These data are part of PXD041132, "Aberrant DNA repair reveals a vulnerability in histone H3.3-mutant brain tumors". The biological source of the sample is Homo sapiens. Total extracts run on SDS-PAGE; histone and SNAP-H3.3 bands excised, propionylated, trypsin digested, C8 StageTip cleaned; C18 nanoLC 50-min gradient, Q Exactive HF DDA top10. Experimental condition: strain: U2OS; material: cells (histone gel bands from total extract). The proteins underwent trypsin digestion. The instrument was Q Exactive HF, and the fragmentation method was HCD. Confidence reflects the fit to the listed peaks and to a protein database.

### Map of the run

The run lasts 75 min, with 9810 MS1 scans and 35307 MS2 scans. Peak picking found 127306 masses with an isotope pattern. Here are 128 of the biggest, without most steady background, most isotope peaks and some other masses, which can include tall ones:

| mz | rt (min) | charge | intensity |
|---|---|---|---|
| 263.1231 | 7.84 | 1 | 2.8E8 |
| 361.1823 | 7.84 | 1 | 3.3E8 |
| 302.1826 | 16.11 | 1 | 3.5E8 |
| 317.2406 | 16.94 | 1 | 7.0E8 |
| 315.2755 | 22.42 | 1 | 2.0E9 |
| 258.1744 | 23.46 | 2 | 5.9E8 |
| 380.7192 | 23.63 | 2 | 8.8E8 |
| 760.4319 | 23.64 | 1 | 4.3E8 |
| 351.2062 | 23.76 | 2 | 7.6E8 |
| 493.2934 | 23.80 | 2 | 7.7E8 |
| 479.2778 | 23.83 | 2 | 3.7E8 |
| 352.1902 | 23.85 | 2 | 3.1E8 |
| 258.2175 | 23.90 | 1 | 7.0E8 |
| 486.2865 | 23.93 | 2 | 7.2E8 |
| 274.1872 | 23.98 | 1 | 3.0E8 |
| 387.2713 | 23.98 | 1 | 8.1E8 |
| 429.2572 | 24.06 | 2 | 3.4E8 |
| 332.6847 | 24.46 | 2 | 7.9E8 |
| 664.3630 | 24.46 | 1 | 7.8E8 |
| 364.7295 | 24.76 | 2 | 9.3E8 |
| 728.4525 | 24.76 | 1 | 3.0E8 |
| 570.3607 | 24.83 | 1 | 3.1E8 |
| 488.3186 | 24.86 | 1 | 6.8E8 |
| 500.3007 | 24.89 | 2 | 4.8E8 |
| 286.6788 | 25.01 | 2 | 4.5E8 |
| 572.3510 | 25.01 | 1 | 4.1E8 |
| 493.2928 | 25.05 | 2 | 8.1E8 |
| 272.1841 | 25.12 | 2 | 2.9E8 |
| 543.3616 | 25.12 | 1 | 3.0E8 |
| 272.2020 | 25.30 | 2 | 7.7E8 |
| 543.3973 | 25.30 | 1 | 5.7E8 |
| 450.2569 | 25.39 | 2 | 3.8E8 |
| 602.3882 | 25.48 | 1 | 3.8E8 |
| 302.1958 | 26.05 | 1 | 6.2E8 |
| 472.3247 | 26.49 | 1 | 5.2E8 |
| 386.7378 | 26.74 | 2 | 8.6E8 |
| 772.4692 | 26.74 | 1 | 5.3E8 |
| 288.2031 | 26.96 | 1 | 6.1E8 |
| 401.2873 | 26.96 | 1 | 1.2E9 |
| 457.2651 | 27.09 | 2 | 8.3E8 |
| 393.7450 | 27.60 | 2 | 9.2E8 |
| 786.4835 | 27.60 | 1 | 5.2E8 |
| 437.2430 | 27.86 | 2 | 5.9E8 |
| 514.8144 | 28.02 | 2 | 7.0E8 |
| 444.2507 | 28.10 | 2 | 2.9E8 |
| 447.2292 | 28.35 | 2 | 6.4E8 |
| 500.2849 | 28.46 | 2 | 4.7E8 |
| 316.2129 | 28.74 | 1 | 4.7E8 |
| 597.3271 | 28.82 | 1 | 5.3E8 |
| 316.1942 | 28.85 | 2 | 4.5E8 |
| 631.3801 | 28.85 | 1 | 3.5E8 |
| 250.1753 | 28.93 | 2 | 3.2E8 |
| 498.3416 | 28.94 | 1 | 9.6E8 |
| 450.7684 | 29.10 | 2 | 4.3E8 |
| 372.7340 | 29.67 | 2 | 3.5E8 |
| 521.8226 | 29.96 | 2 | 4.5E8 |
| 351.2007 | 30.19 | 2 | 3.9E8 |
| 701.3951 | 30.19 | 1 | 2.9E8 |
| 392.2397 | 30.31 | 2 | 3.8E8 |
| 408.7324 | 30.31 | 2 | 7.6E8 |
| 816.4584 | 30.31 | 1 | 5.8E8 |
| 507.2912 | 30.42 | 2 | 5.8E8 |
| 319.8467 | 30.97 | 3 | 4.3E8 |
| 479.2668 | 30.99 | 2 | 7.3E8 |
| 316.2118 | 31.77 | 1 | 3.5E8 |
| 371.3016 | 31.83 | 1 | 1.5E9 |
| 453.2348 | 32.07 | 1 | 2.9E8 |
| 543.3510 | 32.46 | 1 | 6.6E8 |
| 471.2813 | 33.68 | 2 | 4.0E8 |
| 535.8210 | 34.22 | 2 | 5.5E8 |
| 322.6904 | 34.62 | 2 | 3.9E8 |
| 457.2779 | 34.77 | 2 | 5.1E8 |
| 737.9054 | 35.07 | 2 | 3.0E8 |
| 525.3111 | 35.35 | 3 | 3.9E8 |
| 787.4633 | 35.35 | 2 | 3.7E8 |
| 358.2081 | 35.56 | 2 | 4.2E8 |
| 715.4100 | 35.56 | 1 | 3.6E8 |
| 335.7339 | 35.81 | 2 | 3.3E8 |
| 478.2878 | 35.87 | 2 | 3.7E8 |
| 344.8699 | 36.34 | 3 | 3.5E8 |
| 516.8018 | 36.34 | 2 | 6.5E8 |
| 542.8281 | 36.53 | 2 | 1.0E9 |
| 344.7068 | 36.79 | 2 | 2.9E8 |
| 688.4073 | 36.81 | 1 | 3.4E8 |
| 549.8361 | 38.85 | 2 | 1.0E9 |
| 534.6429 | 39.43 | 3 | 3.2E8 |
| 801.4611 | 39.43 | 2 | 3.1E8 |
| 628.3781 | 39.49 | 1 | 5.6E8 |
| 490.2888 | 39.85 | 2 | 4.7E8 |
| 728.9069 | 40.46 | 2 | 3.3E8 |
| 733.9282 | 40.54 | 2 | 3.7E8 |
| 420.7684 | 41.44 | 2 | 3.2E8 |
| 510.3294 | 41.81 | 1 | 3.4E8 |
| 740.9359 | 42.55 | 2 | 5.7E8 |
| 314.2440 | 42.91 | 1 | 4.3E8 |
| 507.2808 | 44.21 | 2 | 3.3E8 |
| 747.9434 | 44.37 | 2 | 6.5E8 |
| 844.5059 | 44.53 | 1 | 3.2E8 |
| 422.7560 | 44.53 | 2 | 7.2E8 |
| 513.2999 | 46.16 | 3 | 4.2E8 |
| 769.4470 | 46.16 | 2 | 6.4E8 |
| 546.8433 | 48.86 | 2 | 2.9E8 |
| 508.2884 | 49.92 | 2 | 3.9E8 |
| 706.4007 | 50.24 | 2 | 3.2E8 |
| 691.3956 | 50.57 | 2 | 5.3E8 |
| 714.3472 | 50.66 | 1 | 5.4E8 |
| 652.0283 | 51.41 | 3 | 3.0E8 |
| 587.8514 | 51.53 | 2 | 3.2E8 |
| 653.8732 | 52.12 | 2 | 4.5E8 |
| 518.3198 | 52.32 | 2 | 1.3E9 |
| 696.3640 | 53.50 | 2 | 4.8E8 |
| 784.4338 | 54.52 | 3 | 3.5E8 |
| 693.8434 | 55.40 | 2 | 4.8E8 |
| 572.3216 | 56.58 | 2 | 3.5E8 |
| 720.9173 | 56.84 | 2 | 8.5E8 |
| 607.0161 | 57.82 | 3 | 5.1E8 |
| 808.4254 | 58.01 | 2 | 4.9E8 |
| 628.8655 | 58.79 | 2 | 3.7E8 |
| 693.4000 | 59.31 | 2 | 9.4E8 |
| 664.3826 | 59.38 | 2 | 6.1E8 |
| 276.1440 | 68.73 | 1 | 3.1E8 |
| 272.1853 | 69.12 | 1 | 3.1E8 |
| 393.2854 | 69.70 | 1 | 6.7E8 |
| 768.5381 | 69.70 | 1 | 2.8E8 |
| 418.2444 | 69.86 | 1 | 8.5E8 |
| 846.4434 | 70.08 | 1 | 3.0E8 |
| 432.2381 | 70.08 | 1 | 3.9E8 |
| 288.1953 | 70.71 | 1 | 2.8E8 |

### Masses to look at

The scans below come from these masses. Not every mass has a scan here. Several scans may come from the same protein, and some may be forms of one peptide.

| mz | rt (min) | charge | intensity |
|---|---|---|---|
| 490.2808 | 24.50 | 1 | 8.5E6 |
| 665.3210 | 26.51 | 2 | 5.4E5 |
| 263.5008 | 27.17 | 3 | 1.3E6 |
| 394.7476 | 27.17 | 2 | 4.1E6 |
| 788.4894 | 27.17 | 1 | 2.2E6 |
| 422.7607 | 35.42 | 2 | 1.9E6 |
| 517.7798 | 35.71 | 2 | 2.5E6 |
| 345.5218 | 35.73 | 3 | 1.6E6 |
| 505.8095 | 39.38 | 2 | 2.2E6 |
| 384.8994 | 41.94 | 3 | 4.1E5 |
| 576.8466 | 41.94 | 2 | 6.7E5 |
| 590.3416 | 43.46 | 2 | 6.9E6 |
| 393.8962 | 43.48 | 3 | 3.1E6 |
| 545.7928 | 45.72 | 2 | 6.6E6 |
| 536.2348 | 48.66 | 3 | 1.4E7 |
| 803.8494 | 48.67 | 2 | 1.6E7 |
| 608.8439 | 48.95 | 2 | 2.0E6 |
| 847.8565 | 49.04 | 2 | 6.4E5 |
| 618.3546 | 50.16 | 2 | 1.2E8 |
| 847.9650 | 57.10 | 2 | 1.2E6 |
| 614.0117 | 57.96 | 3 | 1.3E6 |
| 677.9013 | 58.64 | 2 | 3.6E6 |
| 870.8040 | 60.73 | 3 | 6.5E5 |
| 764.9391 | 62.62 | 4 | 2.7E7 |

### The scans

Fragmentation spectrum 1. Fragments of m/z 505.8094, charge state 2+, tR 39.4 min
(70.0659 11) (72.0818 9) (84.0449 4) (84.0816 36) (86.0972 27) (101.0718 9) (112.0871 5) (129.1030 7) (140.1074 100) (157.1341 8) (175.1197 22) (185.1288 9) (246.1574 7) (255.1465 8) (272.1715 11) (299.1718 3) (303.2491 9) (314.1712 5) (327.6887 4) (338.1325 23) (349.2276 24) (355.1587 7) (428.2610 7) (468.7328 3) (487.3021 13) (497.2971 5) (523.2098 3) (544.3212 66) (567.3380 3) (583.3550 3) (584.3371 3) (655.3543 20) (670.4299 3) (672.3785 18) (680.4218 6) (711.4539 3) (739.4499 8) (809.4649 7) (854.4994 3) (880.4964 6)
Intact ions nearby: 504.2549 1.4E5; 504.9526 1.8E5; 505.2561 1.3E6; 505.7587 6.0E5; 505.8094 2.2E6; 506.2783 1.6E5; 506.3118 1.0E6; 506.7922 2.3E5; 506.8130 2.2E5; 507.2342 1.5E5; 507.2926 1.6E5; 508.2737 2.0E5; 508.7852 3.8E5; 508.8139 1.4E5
Peak annotations: 70.0659 is immonium P, 72.0818 is immonium V, 84.0449 is immonium E-H2O, 86.0972 is immonium L/I, 112.0871 is immonium R-NH3, 157.1341 is a2, 175.1197 is y1, 185.1288 is b2, 255.1465 is y2-NH3, 272.1715 is y2, 314.1712 is b3, 349.2276 is y6^2, 428.2610 is y4, 497.2971 is precursor-NH3^2, 567.3380 is y5-NH3, 583.3550 is b5, 680.4218 is y6-NH3, 711.4539 is a7, 739.4499 is b7, 809.4649 is y7-NH3, 880.4964 is y8-NH3
Peptide: LAELRGVPR (confidence 0.80)
Source protein: Dihydropyrimidinase-related protein 2 (DPYSL2, Q16555), if the peptide is right

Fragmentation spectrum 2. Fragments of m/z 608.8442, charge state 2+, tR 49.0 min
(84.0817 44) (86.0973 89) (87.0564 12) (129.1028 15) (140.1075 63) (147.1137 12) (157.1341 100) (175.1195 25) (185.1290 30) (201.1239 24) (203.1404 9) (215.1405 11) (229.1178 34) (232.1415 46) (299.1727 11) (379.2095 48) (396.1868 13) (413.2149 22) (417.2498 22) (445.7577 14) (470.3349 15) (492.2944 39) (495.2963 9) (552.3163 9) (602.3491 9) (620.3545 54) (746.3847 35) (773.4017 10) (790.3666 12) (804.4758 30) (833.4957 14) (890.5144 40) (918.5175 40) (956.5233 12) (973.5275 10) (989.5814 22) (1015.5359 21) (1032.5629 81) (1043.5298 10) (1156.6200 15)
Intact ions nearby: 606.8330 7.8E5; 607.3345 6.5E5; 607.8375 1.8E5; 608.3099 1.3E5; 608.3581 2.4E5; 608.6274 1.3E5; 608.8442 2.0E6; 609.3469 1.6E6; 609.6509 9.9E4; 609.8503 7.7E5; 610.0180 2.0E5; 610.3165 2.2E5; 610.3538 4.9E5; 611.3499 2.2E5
Peak annotations: 86.0973 is immonium L/I, 87.0564 is immonium N, 157.1341 is a2, 175.1195 is y1, 185.1290 is b2, 232.1415 is y2, 299.1727 is b3, 379.2095 is y3, 396.1868 is b4-NH3, 413.2149 is b4, 492.2944 is y4, 620.3545 is y5, 804.4758 is y6, 918.5175 is y7, 1015.5359 is y8-NH3, 1032.5629 is y8
Peptide: AINNK[Propionyl]QLFGR (confidence 0.90)
Source protein: Zinc finger CCHC-type and RNA-binding motif-containing protein 1 (ZCRB1, Q8TBF4)

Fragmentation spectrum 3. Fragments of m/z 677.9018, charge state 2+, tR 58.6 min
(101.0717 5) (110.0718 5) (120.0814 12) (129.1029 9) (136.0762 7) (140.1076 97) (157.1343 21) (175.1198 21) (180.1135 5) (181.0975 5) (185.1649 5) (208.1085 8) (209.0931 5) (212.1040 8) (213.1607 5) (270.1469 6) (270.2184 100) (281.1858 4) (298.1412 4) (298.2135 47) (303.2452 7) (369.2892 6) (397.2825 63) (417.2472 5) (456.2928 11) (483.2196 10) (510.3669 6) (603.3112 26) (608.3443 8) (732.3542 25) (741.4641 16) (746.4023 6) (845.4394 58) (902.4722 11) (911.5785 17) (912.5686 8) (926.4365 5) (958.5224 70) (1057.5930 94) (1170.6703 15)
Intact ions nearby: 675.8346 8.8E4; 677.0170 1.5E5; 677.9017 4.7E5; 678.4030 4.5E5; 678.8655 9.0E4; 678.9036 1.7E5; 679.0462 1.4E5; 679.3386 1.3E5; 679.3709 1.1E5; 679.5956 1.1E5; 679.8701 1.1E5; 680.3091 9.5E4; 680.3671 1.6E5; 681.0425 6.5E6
Peak annotations: 157.1343 is a1, 175.1198 is y1, 185.1649 is LV-CO internal, 213.1607 is LV internal, 270.2184 is a2, 281.1858 is b2-NH3, 298.2135 is b2, 369.2892 is a3, 397.2825 is b3, 417.2472 is y3, 510.3669 is b4, 603.3112 is y5, 732.3542 is y6, 845.4394 is y7, 958.5224 is y8, 1057.5930 is y9, 1170.6703 is y10
Peptide: K[Propionyl]LVILEGELER (confidence 0.90)
Source protein: Tropomyosin alpha-4 chain (TPM4, P67936) (or a close relative)

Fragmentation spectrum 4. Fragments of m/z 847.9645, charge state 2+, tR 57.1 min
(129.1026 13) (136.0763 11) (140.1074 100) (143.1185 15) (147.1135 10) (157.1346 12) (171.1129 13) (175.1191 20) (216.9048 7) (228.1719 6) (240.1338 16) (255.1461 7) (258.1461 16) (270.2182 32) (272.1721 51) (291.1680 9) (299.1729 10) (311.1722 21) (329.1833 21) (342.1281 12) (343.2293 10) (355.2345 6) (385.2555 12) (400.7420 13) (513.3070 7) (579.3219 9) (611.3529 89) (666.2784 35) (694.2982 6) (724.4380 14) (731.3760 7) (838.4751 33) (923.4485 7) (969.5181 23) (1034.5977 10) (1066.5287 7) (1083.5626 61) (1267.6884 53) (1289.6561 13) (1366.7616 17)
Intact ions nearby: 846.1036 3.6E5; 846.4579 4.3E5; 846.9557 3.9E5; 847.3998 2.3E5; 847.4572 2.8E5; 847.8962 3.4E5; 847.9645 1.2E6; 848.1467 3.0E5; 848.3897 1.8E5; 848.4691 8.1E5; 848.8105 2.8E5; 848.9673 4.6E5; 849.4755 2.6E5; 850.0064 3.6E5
Peak annotations: 143.1185 is a2, 171.1129 is b2, 175.1191 is y1, 240.1338 is b3-H2O, 255.1461 is y2-NH3, 258.1461 is b3, 272.1721 is y2, 299.1729 is K[Propionyl]N internal, 311.1722 is b4-H2O, 329.1833 is b4, 355.2345 is AVK[Propionyl] internal, 385.2555 is y3, 611.3529 is y5, 724.4380 is y6, 838.4751 is y7, 969.5181 is y8, 1066.5287 is y9-NH3, 1083.5626 is y9, 1267.6884 is y10, 1366.7616 is y11
Peptide: AVSAVK[Propionyl]NMNLPEIPR (confidence 0.90)
Source protein: AP-3 complex subunit sigma-1 (AP3S1, Q92572)

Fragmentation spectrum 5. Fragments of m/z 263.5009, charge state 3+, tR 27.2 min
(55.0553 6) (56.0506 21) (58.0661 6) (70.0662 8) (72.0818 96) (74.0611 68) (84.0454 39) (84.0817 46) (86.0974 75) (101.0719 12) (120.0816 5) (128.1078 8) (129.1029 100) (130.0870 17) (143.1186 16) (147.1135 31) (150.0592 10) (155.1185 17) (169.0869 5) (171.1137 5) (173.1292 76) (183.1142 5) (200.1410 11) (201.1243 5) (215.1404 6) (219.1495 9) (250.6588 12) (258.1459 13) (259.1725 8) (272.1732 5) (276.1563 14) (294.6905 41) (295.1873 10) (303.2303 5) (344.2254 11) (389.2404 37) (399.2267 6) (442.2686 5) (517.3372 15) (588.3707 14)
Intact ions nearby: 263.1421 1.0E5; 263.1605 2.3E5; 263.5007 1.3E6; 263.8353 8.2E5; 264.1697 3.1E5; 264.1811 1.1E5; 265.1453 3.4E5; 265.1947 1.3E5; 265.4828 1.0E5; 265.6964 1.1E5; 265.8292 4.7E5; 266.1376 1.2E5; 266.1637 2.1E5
Peak annotations: 72.0818 is immonium V, 74.0611 is y1^2, 84.0454 is immonium E-H2O, 84.0817 is immonium K-NH3, 86.0974 is immonium L/I, 129.1029 is y1-H2O, 130.0870 is y1-NH3, 143.1186 is VA-CO internal, 147.1135 is y1, 171.1137 is VA internal, 173.1292 is a2, 183.1142 is b2-H2O, 200.1410 is AK internal, 201.1243 is b2, 250.6588 is y4-NH3^2, 258.1459 is y2-H2O, 259.1725 is y4^2, 276.1563 is y2, 294.6905 is y5^2, 344.2254 is y6^2, 389.2404 is y3, 442.2686 is AKLE internal, 517.3372 is y4, 588.3707 is y5
Peptide: TVAKLEK (confidence 0.99)
Source protein: Tropomyosin alpha-4 chain (TPM4, P67936)

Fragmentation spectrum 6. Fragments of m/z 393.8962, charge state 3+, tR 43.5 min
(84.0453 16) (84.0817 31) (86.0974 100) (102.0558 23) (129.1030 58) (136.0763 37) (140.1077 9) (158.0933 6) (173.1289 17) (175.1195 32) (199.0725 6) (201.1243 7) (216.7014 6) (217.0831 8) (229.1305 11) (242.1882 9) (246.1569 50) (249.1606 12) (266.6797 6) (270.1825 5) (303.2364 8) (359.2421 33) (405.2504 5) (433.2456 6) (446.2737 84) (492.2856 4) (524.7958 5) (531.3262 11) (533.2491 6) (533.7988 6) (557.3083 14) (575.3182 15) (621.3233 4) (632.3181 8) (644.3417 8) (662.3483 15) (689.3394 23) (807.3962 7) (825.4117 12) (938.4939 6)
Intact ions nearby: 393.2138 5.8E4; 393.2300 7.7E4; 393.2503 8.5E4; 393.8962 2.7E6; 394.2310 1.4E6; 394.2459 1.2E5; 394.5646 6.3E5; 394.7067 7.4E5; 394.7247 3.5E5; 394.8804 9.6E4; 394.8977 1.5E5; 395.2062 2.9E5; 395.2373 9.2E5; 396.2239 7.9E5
Peak annotations: 84.0453 is immonium E-H2O, 84.0817 is immonium K-NH3, 86.0974 is immonium L/I, 102.0558 is immonium E, 136.0763 is immonium Y, 158.0933 is y1-NH3, 173.1289 is SL-CO internal, 175.1195 is y1, 199.0725 is SE-H2O internal, 201.1243 is SL internal, 217.0831 is SE internal, 229.1305 is y2-NH3, 242.1882 is b2, 246.1569 is y2, 359.2421 is y3, 405.2504 is KLY internal, 446.2737 is y4, 492.2856 is KLYS internal, 524.7958 is y9-H2O^2, 533.7988 is y9^2, 557.3083 is y5-H2O, 575.3182 is y5, 644.3417 is y6-H2O, 662.3483 is y6, 807.3962 is y7-H2O, 825.4117 is y7, 938.4939 is y8
Peptide: IKLYSESLAR (confidence 0.99)
Source protein: Rab GDP dissociation inhibitor beta (GDI2, P50395) (or a close relative)

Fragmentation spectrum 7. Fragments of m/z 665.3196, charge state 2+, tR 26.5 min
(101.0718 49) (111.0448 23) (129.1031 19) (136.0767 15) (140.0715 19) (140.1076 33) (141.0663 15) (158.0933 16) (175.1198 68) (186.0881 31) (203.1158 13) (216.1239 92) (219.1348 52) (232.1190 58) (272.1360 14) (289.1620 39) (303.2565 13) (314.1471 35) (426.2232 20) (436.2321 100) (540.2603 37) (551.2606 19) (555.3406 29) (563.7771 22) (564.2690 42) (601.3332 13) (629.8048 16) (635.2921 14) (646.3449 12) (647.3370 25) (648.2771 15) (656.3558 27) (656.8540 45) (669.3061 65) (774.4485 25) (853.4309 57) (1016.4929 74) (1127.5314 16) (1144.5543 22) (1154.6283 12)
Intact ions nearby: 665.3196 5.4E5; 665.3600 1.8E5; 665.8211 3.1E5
Peak annotations: 101.0718 is immonium Q, 136.0767 is immonium Y, 158.0933 is a2, 175.1198 is y1, 186.0881 is b2, 272.1360 is y2-NH3, 289.1620 is y2, 314.1471 is b3, 426.2232 is y3, 540.2603 is y4, 563.7771 is y8-H2O^2, 564.2690 is y8-NH3^2, 629.8048 is y9^2, 669.3061 is y5, 853.4309 is y6, 1016.4929 is y7, 1127.5314 is y8-NH3, 1144.5543 is y8
Peptide: ANQYK[Propionyl]ENHNR (confidence 0.90)
Source protein: COP9 signalosome complex subunit 7b (COPS7B, Q9H9Q2)

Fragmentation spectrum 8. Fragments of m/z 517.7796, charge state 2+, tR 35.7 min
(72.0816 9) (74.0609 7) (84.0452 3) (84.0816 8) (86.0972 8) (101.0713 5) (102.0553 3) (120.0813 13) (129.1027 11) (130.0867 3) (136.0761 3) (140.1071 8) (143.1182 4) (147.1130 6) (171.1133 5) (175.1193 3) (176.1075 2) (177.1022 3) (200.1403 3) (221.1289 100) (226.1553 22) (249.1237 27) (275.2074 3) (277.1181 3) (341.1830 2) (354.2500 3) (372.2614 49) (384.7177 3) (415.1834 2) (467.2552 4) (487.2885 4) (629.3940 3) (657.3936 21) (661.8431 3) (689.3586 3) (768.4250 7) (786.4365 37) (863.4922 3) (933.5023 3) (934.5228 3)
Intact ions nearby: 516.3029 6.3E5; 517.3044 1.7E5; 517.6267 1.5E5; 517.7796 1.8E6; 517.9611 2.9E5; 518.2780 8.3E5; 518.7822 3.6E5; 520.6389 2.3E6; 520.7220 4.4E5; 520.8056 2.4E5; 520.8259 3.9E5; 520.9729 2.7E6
Peak annotations: 74.0609 is a1, 84.0452 is immonium E-H2O, 84.0816 is immonium K-NH3, 86.0972 is immonium L/I, 102.0553 is immonium E, 120.0813 is immonium F, 129.1027 is y1-H2O, 130.0867 is y1-NH3, 143.1182 is GI-CO internal, 147.1130 is y1, 171.1133 is GI internal, 221.1289 is a2, 226.1553 is PK internal, 249.1237 is b2, 275.2074 is y2, 277.1181 is FE internal, 341.1830 is DPK internal, 354.2500 is y3-H2O, 372.2614 is y3, 384.7177 is y7-H2O^2, 415.1834 is EGID internal, 467.2552 is y8^2, 487.2885 is y4, 657.3936 is y6, 768.4250 is y7-H2O, 786.4365 is y7, 933.5023 is y8
Peptide: TFEGIDPKK (confidence 0.99)
Source protein: Rab GDP dissociation inhibitor beta (GDI2, P50395)

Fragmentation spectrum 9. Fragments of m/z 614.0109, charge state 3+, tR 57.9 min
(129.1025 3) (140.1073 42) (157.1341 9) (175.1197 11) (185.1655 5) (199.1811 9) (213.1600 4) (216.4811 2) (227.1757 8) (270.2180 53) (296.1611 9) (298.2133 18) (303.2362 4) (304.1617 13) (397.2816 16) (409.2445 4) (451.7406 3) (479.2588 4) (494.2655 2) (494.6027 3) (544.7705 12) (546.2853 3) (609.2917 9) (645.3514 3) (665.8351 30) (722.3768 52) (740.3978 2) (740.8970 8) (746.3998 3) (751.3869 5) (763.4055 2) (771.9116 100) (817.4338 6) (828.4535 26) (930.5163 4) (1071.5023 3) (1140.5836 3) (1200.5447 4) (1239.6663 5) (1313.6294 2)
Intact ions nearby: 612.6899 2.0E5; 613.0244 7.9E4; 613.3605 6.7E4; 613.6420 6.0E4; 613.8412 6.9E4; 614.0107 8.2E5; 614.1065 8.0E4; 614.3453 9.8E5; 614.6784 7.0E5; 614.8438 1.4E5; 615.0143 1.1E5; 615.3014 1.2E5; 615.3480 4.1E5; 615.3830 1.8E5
Compared with scan 3, this peptide measures about 485.22 Da heavier. Shared peaks include scan 3's b2, b3 and y1.
Peak annotations: 157.1341 is a1, 175.1197 is y1, 185.1655 is LV-CO internal, 199.1811 is IL-CO internal, 213.1600 is LV internal, 227.1757 is IL internal, 270.2180 is a2, 298.2133 is b2, 304.1617 is y2, 397.2816 is b3, 451.7406 is y7^2, 544.7705 is y9^2, 609.2917 is y10^2, 665.8351 is y11^2, 722.3768 is y12^2, 763.4055 is y13-NH3^2, 771.9116 is y13^2, 828.4535 is y14^2, 1071.5023 is y9-NH3, 1200.5447 is y10-NH3, 1313.6294 is y11-NH3
Peptide: K[Propionyl]LVILEGELERAEER (confidence 0.90)
Source protein: Tropomyosin alpha-4 chain (TPM4, P67936)

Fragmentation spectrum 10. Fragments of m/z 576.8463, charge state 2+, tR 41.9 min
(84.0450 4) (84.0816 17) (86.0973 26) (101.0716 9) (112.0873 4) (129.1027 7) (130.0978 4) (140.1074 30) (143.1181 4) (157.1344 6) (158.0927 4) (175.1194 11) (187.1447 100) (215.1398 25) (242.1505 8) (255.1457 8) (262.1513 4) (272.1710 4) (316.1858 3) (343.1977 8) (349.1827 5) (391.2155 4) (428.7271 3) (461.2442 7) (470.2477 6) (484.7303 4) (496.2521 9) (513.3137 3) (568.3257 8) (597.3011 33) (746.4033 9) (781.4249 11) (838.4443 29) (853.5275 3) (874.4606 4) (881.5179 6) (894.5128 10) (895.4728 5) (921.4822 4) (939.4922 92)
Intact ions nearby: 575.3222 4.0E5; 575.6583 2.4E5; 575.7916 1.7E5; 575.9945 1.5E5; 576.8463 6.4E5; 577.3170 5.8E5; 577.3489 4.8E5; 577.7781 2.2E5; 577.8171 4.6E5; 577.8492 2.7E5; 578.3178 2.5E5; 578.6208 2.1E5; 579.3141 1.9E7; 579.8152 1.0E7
Peak annotations: 84.0450 is immonium E-H2O, 86.0973 is immonium L/I, 101.0716 is immonium Q, 112.0873 is immonium R-NH3, 158.0927 is y1-NH3, 175.1194 is y1, 242.1505 is b2, 255.1457 is y2-NH3, 272.1710 is y2, 391.2155 is y6-NH3^2, 513.3137 is y4, 568.3257 is precursor-NH3^2, 781.4249 is y6-NH3, 853.5275 is a7, 881.5179 is b7, 894.5128 is y7-NH3
Peptide: IQLREQLPR (confidence 0.99)
Source protein: rRNA-processing protein UTP23 homolog (UTP23, Q9BRU9)

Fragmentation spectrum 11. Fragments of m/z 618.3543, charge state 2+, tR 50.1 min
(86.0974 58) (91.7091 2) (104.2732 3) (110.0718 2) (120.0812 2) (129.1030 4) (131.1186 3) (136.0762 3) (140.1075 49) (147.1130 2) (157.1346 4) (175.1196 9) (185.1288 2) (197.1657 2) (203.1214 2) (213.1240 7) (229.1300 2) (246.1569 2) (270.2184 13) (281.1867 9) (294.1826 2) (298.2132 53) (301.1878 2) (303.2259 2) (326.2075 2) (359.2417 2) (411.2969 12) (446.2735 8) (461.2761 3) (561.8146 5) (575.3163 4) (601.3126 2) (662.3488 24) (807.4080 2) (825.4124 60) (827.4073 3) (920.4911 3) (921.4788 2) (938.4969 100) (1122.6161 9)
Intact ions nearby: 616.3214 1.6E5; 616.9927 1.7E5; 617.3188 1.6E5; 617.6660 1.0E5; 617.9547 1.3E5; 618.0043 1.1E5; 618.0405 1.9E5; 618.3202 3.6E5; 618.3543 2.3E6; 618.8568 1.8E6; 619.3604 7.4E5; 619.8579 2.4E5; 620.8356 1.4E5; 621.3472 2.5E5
Against scan 6, this peptide measures about 56.03 Da heavier. The peaks in common include that scan's y1, y2, y3, y4, y5, y6, y7 and y8. Moved by the same mass, divided by the ion's charge: that scan's b2 to 298.2132, y9^2 to 561.8146.
Peak annotations: 86.0974 is immonium L/I, 136.0762 is immonium Y, 157.1346 is LA-CO internal, 175.1196 is y1, 185.1288 is LA internal, 229.1300 is y2-NH3, 246.1569 is y2, 270.2184 is a2, 281.1867 is b2-NH3, 298.2132 is b2, 359.2417 is y3, 411.2969 is b3, 446.2735 is y4, 461.2761 is K[Propionyl]LY internal, 561.8146 is y9^2, 575.3163 is y5, 662.3488 is y6, 807.4080 is y7-H2O, 825.4124 is y7, 920.4911 is y8-H2O, 921.4788 is y8-NH3, 938.4969 is y8, 1122.6161 is y9
Peptide: IK[Propionyl]LYSESLAR (confidence 0.90)
Source protein: Rab GDP dissociation inhibitor beta (GDI2, P50395) (or a close relative)

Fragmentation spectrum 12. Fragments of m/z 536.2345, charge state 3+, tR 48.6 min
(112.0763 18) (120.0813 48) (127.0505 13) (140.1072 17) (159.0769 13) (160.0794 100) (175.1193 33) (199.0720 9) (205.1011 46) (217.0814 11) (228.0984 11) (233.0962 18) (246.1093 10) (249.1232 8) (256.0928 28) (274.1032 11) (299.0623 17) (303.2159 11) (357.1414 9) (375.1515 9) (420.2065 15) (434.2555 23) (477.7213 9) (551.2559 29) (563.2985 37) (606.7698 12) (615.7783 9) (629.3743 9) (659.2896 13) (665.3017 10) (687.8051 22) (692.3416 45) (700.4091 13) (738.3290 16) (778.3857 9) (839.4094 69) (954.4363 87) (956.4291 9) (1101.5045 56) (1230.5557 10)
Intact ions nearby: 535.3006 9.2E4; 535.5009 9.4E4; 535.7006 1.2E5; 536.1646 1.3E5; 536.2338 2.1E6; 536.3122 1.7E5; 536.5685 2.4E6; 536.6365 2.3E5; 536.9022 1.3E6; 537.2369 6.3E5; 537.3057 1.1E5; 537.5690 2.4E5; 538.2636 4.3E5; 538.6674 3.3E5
Peak annotations: 120.0813 is immonium F, 159.0769 is TG internal, 175.1193 is y1, 199.0720 is SE-H2O internal, 205.1011 is a2, 217.0814 is SE internal, 228.0984 is TGS-H2O internal, 233.0962 is b2, 246.1093 is TGS internal, 256.0928 is GSE-H2O internal, 274.1032 is GSE internal, 303.2159 is y2, 375.1515 is TGSE internal, 420.2065 is y6^2, 434.2555 is y3, 477.7213 is y7^2, 551.2559 is y8^2, 563.2985 is y4, 606.7698 is y9-H2O^2, 615.7783 is y9^2, 659.2896 is y10^2, 687.8051 is y11^2, 692.3416 is y5, 738.3290 is y12^2, 839.4094 is y6, 954.4363 is y7, 1101.5045 is y8, 1230.5557 is y9
Peptide: MTGSEFDFEEMKR (confidence 0.99)
Source protein: Rab GDP dissociation inhibitor beta (GDI2, P50395)

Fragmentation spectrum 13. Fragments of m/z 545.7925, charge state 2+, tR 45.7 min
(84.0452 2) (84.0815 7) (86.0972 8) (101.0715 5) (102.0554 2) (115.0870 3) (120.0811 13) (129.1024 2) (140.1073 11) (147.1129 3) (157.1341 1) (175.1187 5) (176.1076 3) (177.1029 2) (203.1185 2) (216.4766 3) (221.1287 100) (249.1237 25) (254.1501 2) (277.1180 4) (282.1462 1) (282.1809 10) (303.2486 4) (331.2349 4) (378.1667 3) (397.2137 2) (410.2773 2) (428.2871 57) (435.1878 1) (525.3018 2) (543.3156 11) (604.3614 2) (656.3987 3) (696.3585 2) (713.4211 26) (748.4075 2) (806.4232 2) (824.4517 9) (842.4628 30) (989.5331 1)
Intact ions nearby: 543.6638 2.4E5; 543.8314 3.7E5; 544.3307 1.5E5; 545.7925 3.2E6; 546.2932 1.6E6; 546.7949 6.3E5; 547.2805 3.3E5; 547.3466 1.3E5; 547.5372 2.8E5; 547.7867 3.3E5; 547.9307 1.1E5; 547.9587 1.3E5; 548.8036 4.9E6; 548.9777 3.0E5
Against scan 8, the neutral mass is about 56.03 Da heavier. Shared peaks include scan 8's b2 and y1. Moved by the same mass: scan 8's y2 to 331.2349, y3 to 428.2871, y4 to 543.3156, y6 to 713.4211, y7 to 842.4628.
Peak annotations: 84.0452 is immonium E-H2O, 84.0815 is immonium K-NH3, 86.0972 is immonium L/I, 102.0554 is immonium E, 120.0811 is immonium F, 129.1024 is y1-H2O, 147.1129 is y1, 221.1287 is a2, 249.1237 is b2, 277.1180 is FE internal, 282.1809 is PK[Propionyl] internal, 331.2349 is y2, 378.1667 is b3, 410.2773 is y3-H2O, 428.2871 is y3, 435.1878 is b4, 525.3018 is y4-H2O, 543.3156 is y4, 656.3987 is y5, 713.4211 is y6, 824.4517 is y7-H2O, 842.4628 is y7, 989.5331 is y8
Peptide: TFEGIDPK[Propionyl]K (confidence 0.90)
Source protein: Rab GDP dissociation inhibitor beta (GDI2, P50395)

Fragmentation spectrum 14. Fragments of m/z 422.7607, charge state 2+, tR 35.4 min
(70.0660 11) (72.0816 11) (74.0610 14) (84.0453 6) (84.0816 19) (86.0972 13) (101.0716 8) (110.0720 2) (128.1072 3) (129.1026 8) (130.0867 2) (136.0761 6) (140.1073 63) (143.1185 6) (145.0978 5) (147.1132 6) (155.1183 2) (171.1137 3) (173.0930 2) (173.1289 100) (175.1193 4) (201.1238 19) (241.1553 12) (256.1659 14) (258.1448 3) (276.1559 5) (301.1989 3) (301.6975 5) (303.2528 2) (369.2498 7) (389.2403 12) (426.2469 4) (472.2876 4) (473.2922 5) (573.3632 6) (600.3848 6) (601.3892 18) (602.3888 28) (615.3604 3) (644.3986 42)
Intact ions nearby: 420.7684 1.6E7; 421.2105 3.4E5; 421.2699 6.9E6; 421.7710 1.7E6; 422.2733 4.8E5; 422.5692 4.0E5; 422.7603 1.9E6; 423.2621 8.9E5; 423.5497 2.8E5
Against scan 5, this peptide measures about 56.03 Da heavier. Recurring here: that scan's b2, y1, y2 and y3. Shifted by that mass: scan 5's y4 to 573.3632, y5 to 644.3986.
Peak annotations: 72.0816 is immonium V, 74.0610 is a1, 84.0453 is immonium E-H2O, 84.0816 is immonium K-NH3, 86.0972 is immonium L/I, 129.1026 is y1-H2O, 130.0867 is y1-NH3, 143.1185 is VA-CO internal, 147.1132 is y1, 171.1137 is VA internal, 173.1289 is a2, 201.1238 is b2, 256.1659 is AK[Propionyl] internal, 258.1448 is y2-H2O, 276.1559 is y2, 369.2498 is AK[Propionyl]L internal, 389.2403 is y3, 573.3632 is y4, 644.3986 is y5
Peptide: TVAK[Propionyl]LEK (confidence 0.90)
Source protein: Tropomyosin alpha-4 chain (TPM4, P67936)

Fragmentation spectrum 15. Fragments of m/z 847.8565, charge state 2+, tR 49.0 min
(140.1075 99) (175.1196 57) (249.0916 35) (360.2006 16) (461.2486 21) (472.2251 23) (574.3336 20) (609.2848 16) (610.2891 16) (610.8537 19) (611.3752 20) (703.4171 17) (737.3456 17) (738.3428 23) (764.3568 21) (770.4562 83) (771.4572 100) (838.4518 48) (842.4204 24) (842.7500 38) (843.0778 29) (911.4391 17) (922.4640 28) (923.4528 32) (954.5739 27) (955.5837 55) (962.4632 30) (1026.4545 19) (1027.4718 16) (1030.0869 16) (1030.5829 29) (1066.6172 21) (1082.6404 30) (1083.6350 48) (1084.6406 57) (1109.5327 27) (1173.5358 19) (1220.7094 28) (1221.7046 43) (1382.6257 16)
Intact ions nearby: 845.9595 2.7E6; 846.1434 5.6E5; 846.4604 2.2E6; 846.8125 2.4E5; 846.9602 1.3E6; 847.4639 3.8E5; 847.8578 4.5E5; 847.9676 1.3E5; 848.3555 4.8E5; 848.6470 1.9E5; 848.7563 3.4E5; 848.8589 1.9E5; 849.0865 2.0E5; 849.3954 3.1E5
Peak annotations: 175.1196 is y1, 249.0916 is b2, 764.3568 is y5, 911.4391 is y6, 1026.4545 is y7, 1173.5358 is y8
Peptide: M[Oxidation]TGSEFDFEEMK[Lactyl]R (confidence 0.35)
Source protein: Rab GDP dissociation inhibitor beta (GDI2, P50395), if the peptide is right

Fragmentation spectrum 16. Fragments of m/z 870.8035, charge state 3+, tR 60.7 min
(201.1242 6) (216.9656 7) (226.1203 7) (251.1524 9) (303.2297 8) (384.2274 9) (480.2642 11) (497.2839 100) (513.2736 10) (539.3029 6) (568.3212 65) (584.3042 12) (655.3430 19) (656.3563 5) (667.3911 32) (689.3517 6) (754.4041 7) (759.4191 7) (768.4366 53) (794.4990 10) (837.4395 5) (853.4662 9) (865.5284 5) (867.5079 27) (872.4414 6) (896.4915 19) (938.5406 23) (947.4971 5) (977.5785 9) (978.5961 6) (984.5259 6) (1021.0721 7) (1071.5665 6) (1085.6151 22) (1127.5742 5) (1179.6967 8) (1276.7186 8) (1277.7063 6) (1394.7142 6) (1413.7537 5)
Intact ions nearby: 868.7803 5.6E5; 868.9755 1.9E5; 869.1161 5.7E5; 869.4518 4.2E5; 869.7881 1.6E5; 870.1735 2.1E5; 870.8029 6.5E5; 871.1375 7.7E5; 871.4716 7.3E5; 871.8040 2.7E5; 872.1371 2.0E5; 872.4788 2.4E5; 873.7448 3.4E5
Peak annotations: 201.1242 is SL internal, 226.1203 is PGA internal, 384.2274 is b4, 480.2642 is y5-NH3, 497.2839 is y5, 513.2736 is b5, 568.3212 is y6, 584.3042 is b6, 655.3430 is b7, 667.3911 is y7, 754.4041 is b16-H2O^2, 768.4366 is y8, 867.5079 is y9, 872.4414 is b18^2, 896.4915 is b9, 938.5406 is y10, 1085.6151 is y11, 1127.5742 is b12, 1394.7142 is b15-H2O
Peptide: GAAK[Propionyl]EAAGK[Propionyl]SSGPTSLFAVTVAPPGAR (confidence 0.80)
Source protein: Heterogeneous nuclear ribonucleoprotein U (HNRNPU, Q00839), if the peptide is right

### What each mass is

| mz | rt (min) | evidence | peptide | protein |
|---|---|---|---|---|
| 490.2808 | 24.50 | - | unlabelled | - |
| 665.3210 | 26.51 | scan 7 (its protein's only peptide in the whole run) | ANQYK[Propionyl]ENHNR | COPS7B (rests on one peptide) |
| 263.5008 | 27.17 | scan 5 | TVAKLEK | TPM4 |
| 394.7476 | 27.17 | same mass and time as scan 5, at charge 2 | TVAKLEK | TPM4 |
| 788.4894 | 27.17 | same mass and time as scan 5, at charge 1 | TVAKLEK | TPM4 |
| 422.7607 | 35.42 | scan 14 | TVAK[Propionyl]LEK | TPM4 |
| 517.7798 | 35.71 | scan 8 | TFEGIDPKK | GDI2 |
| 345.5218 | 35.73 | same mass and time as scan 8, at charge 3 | TFEGIDPKK | GDI2 |
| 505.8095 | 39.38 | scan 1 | LAELRGVPR (uncertain) | DPYSL2, if the peptide is right |
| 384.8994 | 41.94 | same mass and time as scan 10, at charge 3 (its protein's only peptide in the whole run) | IQLREQLPR | UTP23 (rests on one peptide) |
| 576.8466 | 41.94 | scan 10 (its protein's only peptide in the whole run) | IQLREQLPR | UTP23 (rests on one peptide) |
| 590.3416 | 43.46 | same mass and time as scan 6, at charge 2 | IKLYSESLAR | GDI2 (or a close relative) |
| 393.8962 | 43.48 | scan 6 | IKLYSESLAR | GDI2 (or a close relative) |
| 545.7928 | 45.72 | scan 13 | TFEGIDPK[Propionyl]K | GDI2 |
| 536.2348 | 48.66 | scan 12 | MTGSEFDFEEMKR | GDI2 |
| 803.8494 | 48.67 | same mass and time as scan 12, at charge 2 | MTGSEFDFEEMKR | GDI2 |
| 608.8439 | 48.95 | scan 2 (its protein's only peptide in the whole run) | AINNK[Propionyl]QLFGR | ZCRB1 (rests on one peptide) |
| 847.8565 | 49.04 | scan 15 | M[Oxidation]TGSEFDFEEMK[Lactyl]R (only a guess) | GDI2, if the peptide is right |
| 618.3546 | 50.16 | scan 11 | IK[Propionyl]LYSESLAR | GDI2 (or a close relative) |
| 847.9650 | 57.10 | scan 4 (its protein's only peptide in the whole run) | AVSAVK[Propionyl]NMNLPEIPR | AP3S1 (rests on one peptide) |
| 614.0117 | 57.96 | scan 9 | K[Propionyl]LVILEGELERAEER | TPM4 |
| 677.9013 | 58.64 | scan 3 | K[Propionyl]LVILEGELER | TPM4 (or a close relative) |
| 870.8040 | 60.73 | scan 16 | GAAK[Propionyl]EAAGK[Propionyl]SSGPTSLFAVTVAPPGAR (uncertain) | HNRNPU, if the peptide is right |
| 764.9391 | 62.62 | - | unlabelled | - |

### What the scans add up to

- Scans 3, 5, 9 and 14: 3 peptides of Tropomyosin alpha-4 chain (TPM4, P67936). These scans cover residues 132-146 and 209-215 of its 248 residues. 1 of the peptides could also come from a close relative.
- Scans 6, 8, 11, 12 and 13: 3 peptides of Rab GDP dissociation inhibitor beta (GDI2, P50395). These scans cover residues 157-165, 209-218 and 424-436 of its 445 residues. 1 of the peptides could also come from a close relative. Scan 15 may belong here too.